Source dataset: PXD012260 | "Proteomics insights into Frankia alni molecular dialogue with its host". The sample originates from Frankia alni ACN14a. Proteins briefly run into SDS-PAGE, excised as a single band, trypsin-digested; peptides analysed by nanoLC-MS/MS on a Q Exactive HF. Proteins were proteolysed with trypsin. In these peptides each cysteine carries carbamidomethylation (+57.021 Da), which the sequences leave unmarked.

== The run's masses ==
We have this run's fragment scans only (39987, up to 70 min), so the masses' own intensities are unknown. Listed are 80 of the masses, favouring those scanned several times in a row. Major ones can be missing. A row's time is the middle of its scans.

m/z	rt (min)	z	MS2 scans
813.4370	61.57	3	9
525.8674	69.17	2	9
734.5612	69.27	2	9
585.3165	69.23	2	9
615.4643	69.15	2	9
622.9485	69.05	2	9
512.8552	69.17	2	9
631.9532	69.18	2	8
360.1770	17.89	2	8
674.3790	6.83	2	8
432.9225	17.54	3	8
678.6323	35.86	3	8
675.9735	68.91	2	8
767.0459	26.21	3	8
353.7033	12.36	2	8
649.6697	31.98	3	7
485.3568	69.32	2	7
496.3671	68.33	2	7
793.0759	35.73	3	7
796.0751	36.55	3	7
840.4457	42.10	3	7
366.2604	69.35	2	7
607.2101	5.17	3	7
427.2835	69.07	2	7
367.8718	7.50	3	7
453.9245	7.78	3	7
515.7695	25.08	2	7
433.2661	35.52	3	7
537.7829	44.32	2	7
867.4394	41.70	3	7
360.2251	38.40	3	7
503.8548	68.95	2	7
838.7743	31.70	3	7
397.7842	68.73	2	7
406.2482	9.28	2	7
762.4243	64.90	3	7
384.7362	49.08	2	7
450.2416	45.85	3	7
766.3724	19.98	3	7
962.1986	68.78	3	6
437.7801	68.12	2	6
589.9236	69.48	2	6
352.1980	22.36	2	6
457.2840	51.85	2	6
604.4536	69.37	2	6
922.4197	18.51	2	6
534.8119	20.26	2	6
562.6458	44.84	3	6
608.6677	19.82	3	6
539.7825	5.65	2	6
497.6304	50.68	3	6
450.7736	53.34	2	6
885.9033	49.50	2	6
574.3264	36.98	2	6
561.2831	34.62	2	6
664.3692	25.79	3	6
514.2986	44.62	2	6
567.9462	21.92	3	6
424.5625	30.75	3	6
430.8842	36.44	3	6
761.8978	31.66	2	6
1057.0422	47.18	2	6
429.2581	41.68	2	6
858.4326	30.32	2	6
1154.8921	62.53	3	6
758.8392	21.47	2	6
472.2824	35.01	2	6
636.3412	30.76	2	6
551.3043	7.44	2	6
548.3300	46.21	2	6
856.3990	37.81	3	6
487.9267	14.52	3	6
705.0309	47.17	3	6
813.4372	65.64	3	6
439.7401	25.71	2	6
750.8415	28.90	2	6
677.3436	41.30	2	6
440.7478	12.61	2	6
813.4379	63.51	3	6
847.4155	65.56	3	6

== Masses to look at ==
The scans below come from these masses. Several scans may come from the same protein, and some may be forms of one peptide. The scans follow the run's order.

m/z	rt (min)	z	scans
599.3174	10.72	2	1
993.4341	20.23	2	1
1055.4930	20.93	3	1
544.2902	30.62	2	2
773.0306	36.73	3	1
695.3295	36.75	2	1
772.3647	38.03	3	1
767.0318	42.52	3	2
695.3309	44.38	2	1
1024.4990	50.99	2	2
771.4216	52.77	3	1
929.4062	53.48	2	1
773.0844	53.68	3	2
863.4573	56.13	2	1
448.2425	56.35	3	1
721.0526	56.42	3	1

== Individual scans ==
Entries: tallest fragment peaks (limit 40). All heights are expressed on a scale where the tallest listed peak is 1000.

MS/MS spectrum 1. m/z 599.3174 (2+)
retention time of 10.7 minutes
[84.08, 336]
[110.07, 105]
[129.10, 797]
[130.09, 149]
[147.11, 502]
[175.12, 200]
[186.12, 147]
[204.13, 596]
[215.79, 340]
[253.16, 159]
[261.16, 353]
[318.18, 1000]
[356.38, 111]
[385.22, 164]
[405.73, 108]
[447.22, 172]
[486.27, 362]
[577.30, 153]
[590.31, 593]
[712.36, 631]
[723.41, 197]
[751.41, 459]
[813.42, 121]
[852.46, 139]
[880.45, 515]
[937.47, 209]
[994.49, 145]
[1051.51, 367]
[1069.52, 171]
Best match: LRDTPPAEGGGK [near certain]
Fragment assignments:
ion	m/z
y4	318.18
y1-H2O	129.10
y8	712.36
y2	204.13
precursor-H2O 2+	590.31
b8	880.45
y1	147.11
b7	751.41
b11	1051.51
b4	486.27
y3	261.16
imm. K-NH3	84.08
b9	937.47
a7	723.41
y5	447.22
b3	385.22
b2-NH3	253.16
y1-NH3	130.09
y2-H2O	186.12
b10	994.49
a8	852.46
y9	813.42

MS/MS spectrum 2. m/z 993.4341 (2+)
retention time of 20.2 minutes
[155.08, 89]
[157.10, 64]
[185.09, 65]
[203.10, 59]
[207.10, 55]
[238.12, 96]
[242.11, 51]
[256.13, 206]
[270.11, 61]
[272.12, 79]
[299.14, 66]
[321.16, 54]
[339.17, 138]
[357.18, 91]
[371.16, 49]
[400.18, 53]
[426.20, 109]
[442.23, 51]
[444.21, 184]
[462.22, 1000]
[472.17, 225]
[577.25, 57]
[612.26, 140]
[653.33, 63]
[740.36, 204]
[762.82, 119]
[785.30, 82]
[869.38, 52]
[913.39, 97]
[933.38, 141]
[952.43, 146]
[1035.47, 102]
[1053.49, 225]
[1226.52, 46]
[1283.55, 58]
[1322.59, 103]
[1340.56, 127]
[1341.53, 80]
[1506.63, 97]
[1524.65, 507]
Best match: SPGGPTDKPDTPGDSDPGTTS [near certain]
Fragment assignments:
ion	m/z
y5	462.22
b16	1524.65
int. PGDSD	472.17
b11	1053.49
int. GPT	256.13
b8	740.36
y5-H2O	444.21
b10	952.43
y10	933.38
b7	612.26
b16 2+	762.82
b14	1322.59
b11-H2O	1035.47
b16-H2O	1506.63
int. GPT-H2O	238.12
int. PGTT	357.18
int. PG	155.08
b4	299.14
b2	185.09
a2	157.10
int. PGD	270.11
int. TT	203.10
y6	577.25
y2	207.10
b3	242.11
int. PTDK	442.23
int. GPTD	371.16

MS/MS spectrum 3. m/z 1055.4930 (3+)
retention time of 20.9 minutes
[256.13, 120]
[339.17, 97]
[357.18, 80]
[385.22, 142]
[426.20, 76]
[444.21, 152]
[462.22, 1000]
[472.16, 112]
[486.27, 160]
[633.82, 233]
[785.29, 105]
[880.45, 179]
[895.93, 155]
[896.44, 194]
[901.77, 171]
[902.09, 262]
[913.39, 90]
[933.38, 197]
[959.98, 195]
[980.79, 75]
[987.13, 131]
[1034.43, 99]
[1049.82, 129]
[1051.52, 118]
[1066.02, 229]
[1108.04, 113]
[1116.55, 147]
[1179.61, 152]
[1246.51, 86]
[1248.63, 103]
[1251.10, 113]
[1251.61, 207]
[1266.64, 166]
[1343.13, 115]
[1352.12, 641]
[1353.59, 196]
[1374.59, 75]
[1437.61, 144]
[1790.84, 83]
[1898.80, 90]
Relative to scan 2, this peptide measures about 1178.60 Da heavier. The peaks in common include scan 2's y5 and y10. Moved by the same mass, divided by the ion's charge: scan 2's b7 to 1790.84 (b19 here), b16 2+ to 1352.12 (b28 2+ here).
Best match: LRDTPPAEGGGKSPGGPTDKPDTPGDSDPGTTS [very likely]
Fragment assignments:
ion	m/z
y5	462.22
b28 2+	1352.12
b13 2+	633.82
b22 2+	1066.02
b26 2+ iso1	1251.61
y10	933.38
b20 2+	959.98
b19 2+ iso1	896.44
b8	880.45
b13	1266.64
b4	486.27
b19 2+	895.93
y5-H2O	444.21
b12	1179.61
b23 2+	1116.55
b3	385.22
precursor-NH3 3+	1049.82
int. GPT	256.13
b11	1051.52
b28-H2O 2+	1343.13
b23-NH3 2+	1108.04
b26 2+	1251.10
int. PGDSD	472.16
b13-H2O	1248.63
y11	1034.43
y20	1898.80
y13	1246.51
b19	1790.84
int. PGTT	357.18
y14	1374.59

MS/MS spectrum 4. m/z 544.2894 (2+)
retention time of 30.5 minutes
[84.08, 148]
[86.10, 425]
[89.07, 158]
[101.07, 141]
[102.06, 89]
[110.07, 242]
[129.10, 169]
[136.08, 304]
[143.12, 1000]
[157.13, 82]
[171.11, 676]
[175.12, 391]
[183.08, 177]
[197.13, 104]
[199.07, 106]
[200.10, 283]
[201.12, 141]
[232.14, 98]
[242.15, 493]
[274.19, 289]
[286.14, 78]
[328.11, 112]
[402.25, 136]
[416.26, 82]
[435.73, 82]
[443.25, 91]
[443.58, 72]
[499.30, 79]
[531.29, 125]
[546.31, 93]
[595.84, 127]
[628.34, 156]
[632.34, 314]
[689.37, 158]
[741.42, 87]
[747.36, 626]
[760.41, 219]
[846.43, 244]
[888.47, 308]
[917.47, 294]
Best match: GIAVDTEAVGR [near certain]
Fragment assignments:
ion	m/z
a2	143.12
b2	171.11
y7	747.36
b3	242.15
imm. L/I	86.10
y1	175.12
y6	632.34
y9	917.47
y8	846.43
y4	402.25
y5	531.29
y2	232.14
imm. E	102.06

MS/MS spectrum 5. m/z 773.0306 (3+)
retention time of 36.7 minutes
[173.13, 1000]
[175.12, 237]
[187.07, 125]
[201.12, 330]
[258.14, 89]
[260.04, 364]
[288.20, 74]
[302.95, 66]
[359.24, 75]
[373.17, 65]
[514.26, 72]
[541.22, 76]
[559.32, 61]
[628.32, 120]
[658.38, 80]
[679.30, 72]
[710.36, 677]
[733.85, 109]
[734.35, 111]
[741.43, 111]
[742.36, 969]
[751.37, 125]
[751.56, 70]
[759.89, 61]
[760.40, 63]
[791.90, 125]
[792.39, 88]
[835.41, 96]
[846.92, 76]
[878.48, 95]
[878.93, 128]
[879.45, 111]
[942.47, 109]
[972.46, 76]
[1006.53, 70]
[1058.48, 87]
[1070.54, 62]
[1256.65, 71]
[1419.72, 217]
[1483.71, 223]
Best match: SLGDGESSVPMGQQHM(+15.99)VAEALR isolated at M+2 [near certain]
Fragment assignments:
ion	m/z
a2	173.13
y13 2+	742.36
y13-CH4SO 2+	710.36
b2	201.12
y1	175.12
y13	1483.71
y13-CH4SO	1419.72
y16 2+	878.93
int. GE	187.07
y14 2+	791.90
y11 2+	628.32
y13-NH3 2+ iso1	734.35
y8	942.47
y13-NH3 2+	733.85
y15 2+	835.41
y8-CH4SO	878.48
b3	258.14
y6	658.38
y16-CH4SO 2+	846.92
b6-H2O	541.22
y3	359.24
y2	288.20
int. PMGQQH	679.30
b4	373.17
y14-CH4SO 2+ iso1	760.40
y9	1070.54
y14-CH4SO 2+	759.89
y5	559.32

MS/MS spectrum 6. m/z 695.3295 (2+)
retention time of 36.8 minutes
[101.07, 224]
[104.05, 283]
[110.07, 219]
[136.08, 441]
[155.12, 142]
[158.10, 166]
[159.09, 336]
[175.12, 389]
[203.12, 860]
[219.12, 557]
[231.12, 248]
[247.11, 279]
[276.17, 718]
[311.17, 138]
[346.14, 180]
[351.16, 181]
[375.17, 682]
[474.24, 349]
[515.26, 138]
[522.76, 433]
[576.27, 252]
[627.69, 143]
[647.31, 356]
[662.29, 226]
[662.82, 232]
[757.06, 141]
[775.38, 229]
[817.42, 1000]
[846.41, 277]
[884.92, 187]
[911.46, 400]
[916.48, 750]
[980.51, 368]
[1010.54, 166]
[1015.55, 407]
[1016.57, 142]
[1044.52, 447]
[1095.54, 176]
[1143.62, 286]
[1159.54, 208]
Best match: MVDPTALM(+15.99)NPER [near certain]
Fragment assignments:
ion	m/z
a2	203.12
int. LM(+15.99)N	375.17
y9	1044.52
y9 2+	522.76
y1	175.12
y9-CH4SO	980.51
y8 2+	474.24
imm. M	104.05
y7	846.41
b2	231.12
y6	775.38
y5	662.29
y10	1159.54
b3	346.14
y10-CH4SO	1095.54
y4	515.26

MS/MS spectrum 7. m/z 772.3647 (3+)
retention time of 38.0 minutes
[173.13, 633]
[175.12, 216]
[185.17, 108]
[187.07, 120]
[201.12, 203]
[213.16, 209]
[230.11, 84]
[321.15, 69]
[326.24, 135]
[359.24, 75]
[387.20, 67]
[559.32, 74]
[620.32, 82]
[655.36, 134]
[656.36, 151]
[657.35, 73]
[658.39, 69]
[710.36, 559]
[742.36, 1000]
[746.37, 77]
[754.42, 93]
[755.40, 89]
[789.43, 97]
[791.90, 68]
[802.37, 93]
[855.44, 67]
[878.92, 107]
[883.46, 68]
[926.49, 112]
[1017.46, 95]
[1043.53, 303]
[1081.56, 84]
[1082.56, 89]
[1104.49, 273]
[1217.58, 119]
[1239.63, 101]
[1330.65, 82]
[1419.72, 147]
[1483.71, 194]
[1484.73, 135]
Best match: SLGDGESSVPM(+15.99)GQQHMVAEALR [near certain]
Fragment assignments:
ion	m/z
y13 2+	742.36
a2	173.13
y13-CH4SO 2+	710.36
y1	175.12
b2	201.12
y13	1483.71
y13-CH4SO	1419.72
int. GE	187.07
y8	926.49
y16 2+	878.92
y11	1239.63
y7	789.43
y11 2+	620.32
y3	359.24
y5	559.32
y6	658.39
y14 2+	791.90
Probable second peptide in the scan: IVLLSSQSAQEPDR (2+, m/z 771.91): b2 213.16, b3 326.24, y3 387.20, y7 802.37, y9 1017.46, y10 1104.49, y11 1217.58, y12 1330.65

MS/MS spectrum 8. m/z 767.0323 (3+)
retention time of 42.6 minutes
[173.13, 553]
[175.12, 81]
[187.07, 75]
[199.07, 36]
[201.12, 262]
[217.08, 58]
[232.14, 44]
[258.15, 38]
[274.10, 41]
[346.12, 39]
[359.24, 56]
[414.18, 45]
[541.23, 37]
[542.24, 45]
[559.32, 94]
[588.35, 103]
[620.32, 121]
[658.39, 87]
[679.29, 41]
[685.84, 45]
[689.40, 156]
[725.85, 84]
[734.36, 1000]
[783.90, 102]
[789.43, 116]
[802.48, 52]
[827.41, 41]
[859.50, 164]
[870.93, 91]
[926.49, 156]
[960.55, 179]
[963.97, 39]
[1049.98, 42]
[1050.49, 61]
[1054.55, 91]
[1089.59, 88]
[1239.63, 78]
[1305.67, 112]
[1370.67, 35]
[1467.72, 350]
Relative to scan 7, the neutral mass is about 16.00 Da lighter. The peaks in common include scan 7's y1, y3, y5, y6, y7, y8, y11 and y11 2+. Moved by the same mass, divided by the ion's charge: scan 7's y13 to 1467.72, y13 2+ to 734.36, y14 2+ to 783.90, y16 2+ to 870.93.
Best match: SLGDGESSVPMGQQHMVAEALR [near certain]
Fragment assignments:
ion	m/z
y13 2+	734.36
a2	173.13
y13	1467.72
b2	201.12
y8	926.49
y11 2+	620.32
y7	789.43
y14 2+	783.90
y5	559.32
y9	1054.55
y16 2+	870.93
y6	658.39
y13-NH3 2+	725.85
y1	175.12
y11	1239.63
int. GE	187.07
y20 2+ iso1	1050.49
int. ES	217.08
y3	359.24
y12 2+	685.84
int. PMGQ	414.18
y20 2+	1049.98
int. PMGQQH	679.29
y15 2+	827.41
int. GES	274.10
y18 2+	963.97
b3	258.15
b6-H2O	541.23
int. ES-H2O	199.07
y12	1370.67

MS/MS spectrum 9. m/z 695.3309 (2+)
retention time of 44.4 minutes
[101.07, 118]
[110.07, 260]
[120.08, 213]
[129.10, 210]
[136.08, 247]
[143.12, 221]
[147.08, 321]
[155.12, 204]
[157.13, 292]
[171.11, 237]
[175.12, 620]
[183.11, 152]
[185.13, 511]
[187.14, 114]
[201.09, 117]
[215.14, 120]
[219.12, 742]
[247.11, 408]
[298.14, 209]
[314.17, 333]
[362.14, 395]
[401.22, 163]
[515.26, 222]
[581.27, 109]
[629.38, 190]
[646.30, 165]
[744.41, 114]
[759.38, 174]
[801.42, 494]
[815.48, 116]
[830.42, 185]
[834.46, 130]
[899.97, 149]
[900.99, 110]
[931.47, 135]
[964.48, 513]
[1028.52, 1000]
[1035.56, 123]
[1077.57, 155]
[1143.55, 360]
Best match: M(+15.99)VDPTALMNPER [near certain]
Fragment assignments:
ion	m/z
y9	1028.52
a2	219.12
y1	175.12
b2	247.11
b3	362.14
y10	1143.55
y4	515.26
b3-CH4SO	298.14
y7	830.42
y6	759.38
y5	646.30
y3	401.22
b2-CH4SO	183.11
y8	931.47
Probable second peptide in the scan: LAELYGDAAAAGIR (2+, m/z 695.87): b2 185.13, b3 314.17, y7 629.38, y9 801.42, y10 964.48, y11 1077.57

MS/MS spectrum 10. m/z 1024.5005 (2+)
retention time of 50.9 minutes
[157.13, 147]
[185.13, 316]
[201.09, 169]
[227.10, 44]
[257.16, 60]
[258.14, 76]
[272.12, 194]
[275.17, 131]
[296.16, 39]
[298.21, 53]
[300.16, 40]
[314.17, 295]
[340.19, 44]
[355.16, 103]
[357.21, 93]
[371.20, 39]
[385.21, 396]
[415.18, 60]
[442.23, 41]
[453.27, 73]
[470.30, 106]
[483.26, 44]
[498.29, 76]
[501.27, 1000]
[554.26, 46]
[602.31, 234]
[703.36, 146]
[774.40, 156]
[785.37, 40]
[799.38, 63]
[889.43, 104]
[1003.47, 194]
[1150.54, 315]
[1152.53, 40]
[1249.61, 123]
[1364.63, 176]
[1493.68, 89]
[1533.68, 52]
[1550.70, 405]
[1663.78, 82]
Best match: LAEALGEDVFNDATTPEQK [very likely]
Fragment assignments:
ion	m/z
y4	501.27
y14	1550.70
b4	385.21
b2	185.13
y10	1150.54
b3	314.17
y5	602.31
y9	1003.47
int. AEA	272.12
y12	1364.63
int. AE	201.09
y7	774.40
a2	157.13
y6	703.36
y2	275.17
y11	1249.61
a5	470.30
y8	889.43
int. PEQ	355.16
a4	357.21
y13	1493.68
y15	1663.78
y2-NH3	258.14
b5	498.29
b8	799.38
y2-H2O	257.16
int. LGED	415.18
y14-NH3	1533.68
y4-H2O	483.26
int. PE	227.10
int. LGE	300.16
b3-H2O	296.16
int. EALG	371.20

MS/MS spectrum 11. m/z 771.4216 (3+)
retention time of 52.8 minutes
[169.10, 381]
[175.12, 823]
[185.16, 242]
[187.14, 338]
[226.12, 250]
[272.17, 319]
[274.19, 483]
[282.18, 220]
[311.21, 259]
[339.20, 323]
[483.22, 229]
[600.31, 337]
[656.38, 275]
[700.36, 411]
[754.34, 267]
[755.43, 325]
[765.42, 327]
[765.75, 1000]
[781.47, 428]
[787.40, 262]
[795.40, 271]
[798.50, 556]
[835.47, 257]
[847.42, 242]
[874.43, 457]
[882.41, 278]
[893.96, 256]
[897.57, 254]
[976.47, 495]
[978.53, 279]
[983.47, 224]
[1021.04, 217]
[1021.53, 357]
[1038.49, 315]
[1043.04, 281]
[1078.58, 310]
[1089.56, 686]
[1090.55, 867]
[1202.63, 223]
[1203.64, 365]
Best match: RAEGGPGEQTFATLVGLSLRPR [very likely]
Fragment assignments:
ion	m/z
precursor-NH3 3+	765.75
y1	175.12
y7	798.50
y7-NH3	781.47
precursor-H2O 3+	765.42
y2	272.17
y21 2+	1078.58
y20 2+	1043.04
y19 2+	978.53
b9	882.41
b8	754.34
y15-H2O 2+	835.47
y8	897.57
b10-H2O 2+	483.22
b10	983.47
b20 2+	1021.04

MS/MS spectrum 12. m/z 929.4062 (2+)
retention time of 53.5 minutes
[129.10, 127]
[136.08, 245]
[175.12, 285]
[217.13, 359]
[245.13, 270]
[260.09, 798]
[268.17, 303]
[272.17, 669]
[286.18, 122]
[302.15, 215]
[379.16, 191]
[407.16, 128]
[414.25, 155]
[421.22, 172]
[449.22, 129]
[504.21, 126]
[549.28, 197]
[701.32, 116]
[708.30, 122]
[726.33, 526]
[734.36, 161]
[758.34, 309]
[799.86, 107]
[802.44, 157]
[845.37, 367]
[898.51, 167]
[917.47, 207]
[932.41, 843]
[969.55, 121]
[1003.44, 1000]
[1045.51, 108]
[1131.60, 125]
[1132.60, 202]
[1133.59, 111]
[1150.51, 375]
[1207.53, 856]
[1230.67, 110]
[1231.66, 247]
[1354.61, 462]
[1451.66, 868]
Best match: SGDFPFGFASSGGGGEEPR [near certain]
Fragment assignments:
ion	m/z
y11	1003.44
y15	1451.66
y13	1207.53
y10	932.41
b3	260.09
y2	272.17
y15 2+	726.33
y14	1354.61
y12	1150.51
y9	845.37
int. FP-CO	217.13
y8	758.34
y1	175.12
int. FP	245.13
int. PFG	302.15
a4	379.16
int. FPFG	449.22
b4	407.16
b5	504.21
b7	708.30
y7	701.32
y16 2+	799.86

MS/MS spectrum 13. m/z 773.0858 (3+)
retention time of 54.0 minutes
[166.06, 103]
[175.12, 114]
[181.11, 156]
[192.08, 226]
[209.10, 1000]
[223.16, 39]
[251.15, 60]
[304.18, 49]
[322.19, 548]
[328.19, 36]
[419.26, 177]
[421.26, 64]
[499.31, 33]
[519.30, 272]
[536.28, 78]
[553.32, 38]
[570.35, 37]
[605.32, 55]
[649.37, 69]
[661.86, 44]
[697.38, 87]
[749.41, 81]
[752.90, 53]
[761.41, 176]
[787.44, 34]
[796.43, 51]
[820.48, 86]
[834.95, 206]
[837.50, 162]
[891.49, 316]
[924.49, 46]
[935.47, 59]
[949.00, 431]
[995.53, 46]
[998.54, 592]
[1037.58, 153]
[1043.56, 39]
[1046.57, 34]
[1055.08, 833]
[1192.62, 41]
Best match: AHLVDLFQALGDAEPAVAPARR [near certain]
Fragment assignments:
ion	m/z
b2	209.10
y20 2+	1055.08
y19 2+	998.54
b3	322.19
y18 2+	949.00
y17 2+	891.49
y10 2+	519.30
y16 2+	834.95
y8 2+	419.26
y15 2+	761.41
y8	837.50
a2	181.11
y10	1037.58
y1	175.12
y14 2+	697.38
y8-NH3	820.48
y21 3+	749.41
b5	536.28
b6	649.37
b4	421.26
int. HL	251.15
y12 2+	605.32
y15-NH3 2+	752.90
b7	796.43
b3-H2O	304.18
b8	924.49
b9	995.53
y13 2+	661.86
y12-NH3	1192.62
int. HL-CO	223.16
y5-NH3	553.32
y5	570.35
int. LVD	328.19
y4	499.31

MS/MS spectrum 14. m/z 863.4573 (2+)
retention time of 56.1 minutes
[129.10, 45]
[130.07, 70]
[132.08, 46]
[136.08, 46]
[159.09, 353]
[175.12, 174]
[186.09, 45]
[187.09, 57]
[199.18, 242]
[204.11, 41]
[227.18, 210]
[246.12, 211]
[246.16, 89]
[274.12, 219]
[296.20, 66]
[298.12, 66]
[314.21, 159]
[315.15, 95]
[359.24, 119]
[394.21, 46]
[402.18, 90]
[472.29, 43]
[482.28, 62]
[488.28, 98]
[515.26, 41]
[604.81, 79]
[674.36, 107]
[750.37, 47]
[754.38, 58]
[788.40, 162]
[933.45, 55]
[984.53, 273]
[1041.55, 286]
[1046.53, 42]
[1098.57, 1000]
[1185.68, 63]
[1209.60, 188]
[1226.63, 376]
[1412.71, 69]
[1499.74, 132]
Best match: LLSWQGGPVNWELAR [near certain]
Fragment assignments:
ion	m/z
y10	1098.57
y11	1226.63
imm. W	159.09
y9	1041.55
y8	984.53
a2	199.18
int. SW	274.12
int. SW-CO	246.12
b2	227.18
y11-NH3	1209.60
y1	175.12
y6	788.40
b3	314.21
y13	1499.74
y3	359.24
y5	674.36
y4	488.28
int. WQ	315.15
int. SWQ	402.18
y2	246.16
y11-H2O 2+	604.81
y12	1412.71
b3-H2O	296.20
b4-H2O	482.28
y13 2+	750.37
int. QG	186.09
int. LSWQ	515.26

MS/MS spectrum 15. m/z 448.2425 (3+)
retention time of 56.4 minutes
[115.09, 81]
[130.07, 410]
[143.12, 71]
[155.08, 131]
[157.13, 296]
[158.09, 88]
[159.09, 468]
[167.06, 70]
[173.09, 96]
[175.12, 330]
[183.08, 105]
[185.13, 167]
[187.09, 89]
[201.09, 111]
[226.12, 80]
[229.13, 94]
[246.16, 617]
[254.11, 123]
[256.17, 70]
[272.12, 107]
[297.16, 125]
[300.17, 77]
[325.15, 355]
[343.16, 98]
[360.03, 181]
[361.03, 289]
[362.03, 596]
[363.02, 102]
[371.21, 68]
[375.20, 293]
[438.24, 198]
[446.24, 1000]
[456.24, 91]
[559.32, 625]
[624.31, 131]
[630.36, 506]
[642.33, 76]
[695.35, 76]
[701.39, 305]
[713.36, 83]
Best match: EAAALWAALAEAR [near certain]
Fragment assignments:
ion	m/z
y4	446.24
y5	559.32
y2	246.16
y6	630.36
imm. W	159.09
b4-H2O	325.15
y1	175.12
y7	701.39
int. AL-CO	157.13
y3	375.20
b5-H2O	438.24
int. AL	185.13
b6-H2O	624.31
b3-H2O	254.11
b2	201.09
b3	272.12
b2-H2O	183.08
b4	343.16
a2	173.09
y2-NH3	229.13
b5	456.24
y1-NH3	158.09
b7	713.36
int. LW	300.17
b6	642.33
b7-H2O	695.35
int. AAL	256.17
int. ALW	371.21

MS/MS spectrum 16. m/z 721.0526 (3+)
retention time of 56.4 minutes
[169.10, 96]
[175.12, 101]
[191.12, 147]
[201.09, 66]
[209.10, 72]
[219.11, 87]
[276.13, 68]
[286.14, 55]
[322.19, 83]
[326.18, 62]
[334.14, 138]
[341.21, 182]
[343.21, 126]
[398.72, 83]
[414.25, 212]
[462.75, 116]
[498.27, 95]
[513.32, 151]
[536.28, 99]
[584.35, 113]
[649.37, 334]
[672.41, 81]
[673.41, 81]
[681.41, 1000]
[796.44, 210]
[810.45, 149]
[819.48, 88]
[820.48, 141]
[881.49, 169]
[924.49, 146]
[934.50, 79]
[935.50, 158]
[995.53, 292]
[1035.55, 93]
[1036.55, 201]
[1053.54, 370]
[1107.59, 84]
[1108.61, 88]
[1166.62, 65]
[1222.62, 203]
Compared with scan 13, the neutral mass is about 156.10 Da lighter. The peaks in common include scan 13's b2, b3, b5, b6, b7, b8, b9 and y1. Moved by the same mass, divided by the ion's charge: that scan's y4 to 343.21 (y3 here), y5 to 414.25 (y4 here), y8 to 681.41 (y7 here), y8 2+ to 341.21 (y7 2+ here), y10 to 881.49 (y9 here).
Best match: AHLVDLFQALGDAEPAVAPAR [near certain]
Fragment assignments:
ion	m/z
y7	681.41
y11	1053.54
b6	649.37
b9	995.53
y4	414.25
b7	796.44
y20-H2O 2+	1036.55
y7 2+	341.21
y9	881.49
y5	513.32
y8	810.45
b8	924.49
y3	343.21
b8 2+	462.75
y6	584.35
y1	175.12
b5	536.28
int. PA	169.10
b9 2+	498.27
b10	1108.61
b3	322.19
b7 2+	398.72
b2	209.10
int. FQ	276.13
int. AE	201.09
y12	1166.62
y3-NH3	326.18
int. LGD	286.14

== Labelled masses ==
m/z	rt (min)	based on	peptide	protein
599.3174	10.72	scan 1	LRDTPPAEGGGK	Hydrolase (Q0RD18)
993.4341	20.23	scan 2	SPGGPTDKPDTPGDSDPGTTS	Hydrolase (Q0RD18)
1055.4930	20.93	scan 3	LRDTPPAEGGGKSPGGPTDKPDTPGDSDPGTTS	Hydrolase (Q0RD18)
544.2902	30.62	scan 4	GIAVDTEAVGR	Hydrolase (Q0RD18)
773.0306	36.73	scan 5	SLGDGESSVPMGQQHM(+15.99)VAEALR isolated at M+2	Hydrolase (Q0RD18)
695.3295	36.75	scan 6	MVDPTALM(+15.99)NPER	Hydrolase (Q0RD18)
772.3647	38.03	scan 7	SLGDGESSVPM(+15.99)GQQHMVAEALR	Hydrolase (Q0RD18)
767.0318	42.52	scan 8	SLGDGESSVPMGQQHMVAEALR	Hydrolase (Q0RD18)
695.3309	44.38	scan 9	M(+15.99)VDPTALMNPER	Hydrolase (Q0RD18)
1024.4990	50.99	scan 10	LAEALGEDVFNDATTPEQK	Hydrolase (Q0RD18)
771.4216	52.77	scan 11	RAEGGPGEQTFATLVGLSLRPR	Hydrolase (Q0RD18)
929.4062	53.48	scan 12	SGDFPFGFASSGGGGEEPR	Hydrolase (Q0RD18)
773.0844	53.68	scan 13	AHLVDLFQALGDAEPAVAPARR	Thioredoxin (Q0RDE1)
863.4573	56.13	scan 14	LLSWQGGPVNWELAR	Hydrolase (Q0RD18)
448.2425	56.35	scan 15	EAAALWAALAEAR	Hydrolase (Q0RD18)
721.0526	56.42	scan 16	AHLVDLFQALGDAEPAVAPAR	Thioredoxin (Q0RDE1)

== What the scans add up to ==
- Scans 1, 2, 3, 4, 5, 6, 7, 8, 9, 10, 11, 12, 14 and 15: 11 peptides of Hydrolase (FRAAL6032, Q0RD18). These scans cover residues 2-20, 42-56, 62-83, 274-284, 288-318, 361-382, 386-398 and 444-476 of its 476 residues.
- Scans 13 and 16: 2 peptides of Thioredoxin (FRAAL5903, Q0RDE1). These scans cover residues 250-271 of its 278 residues.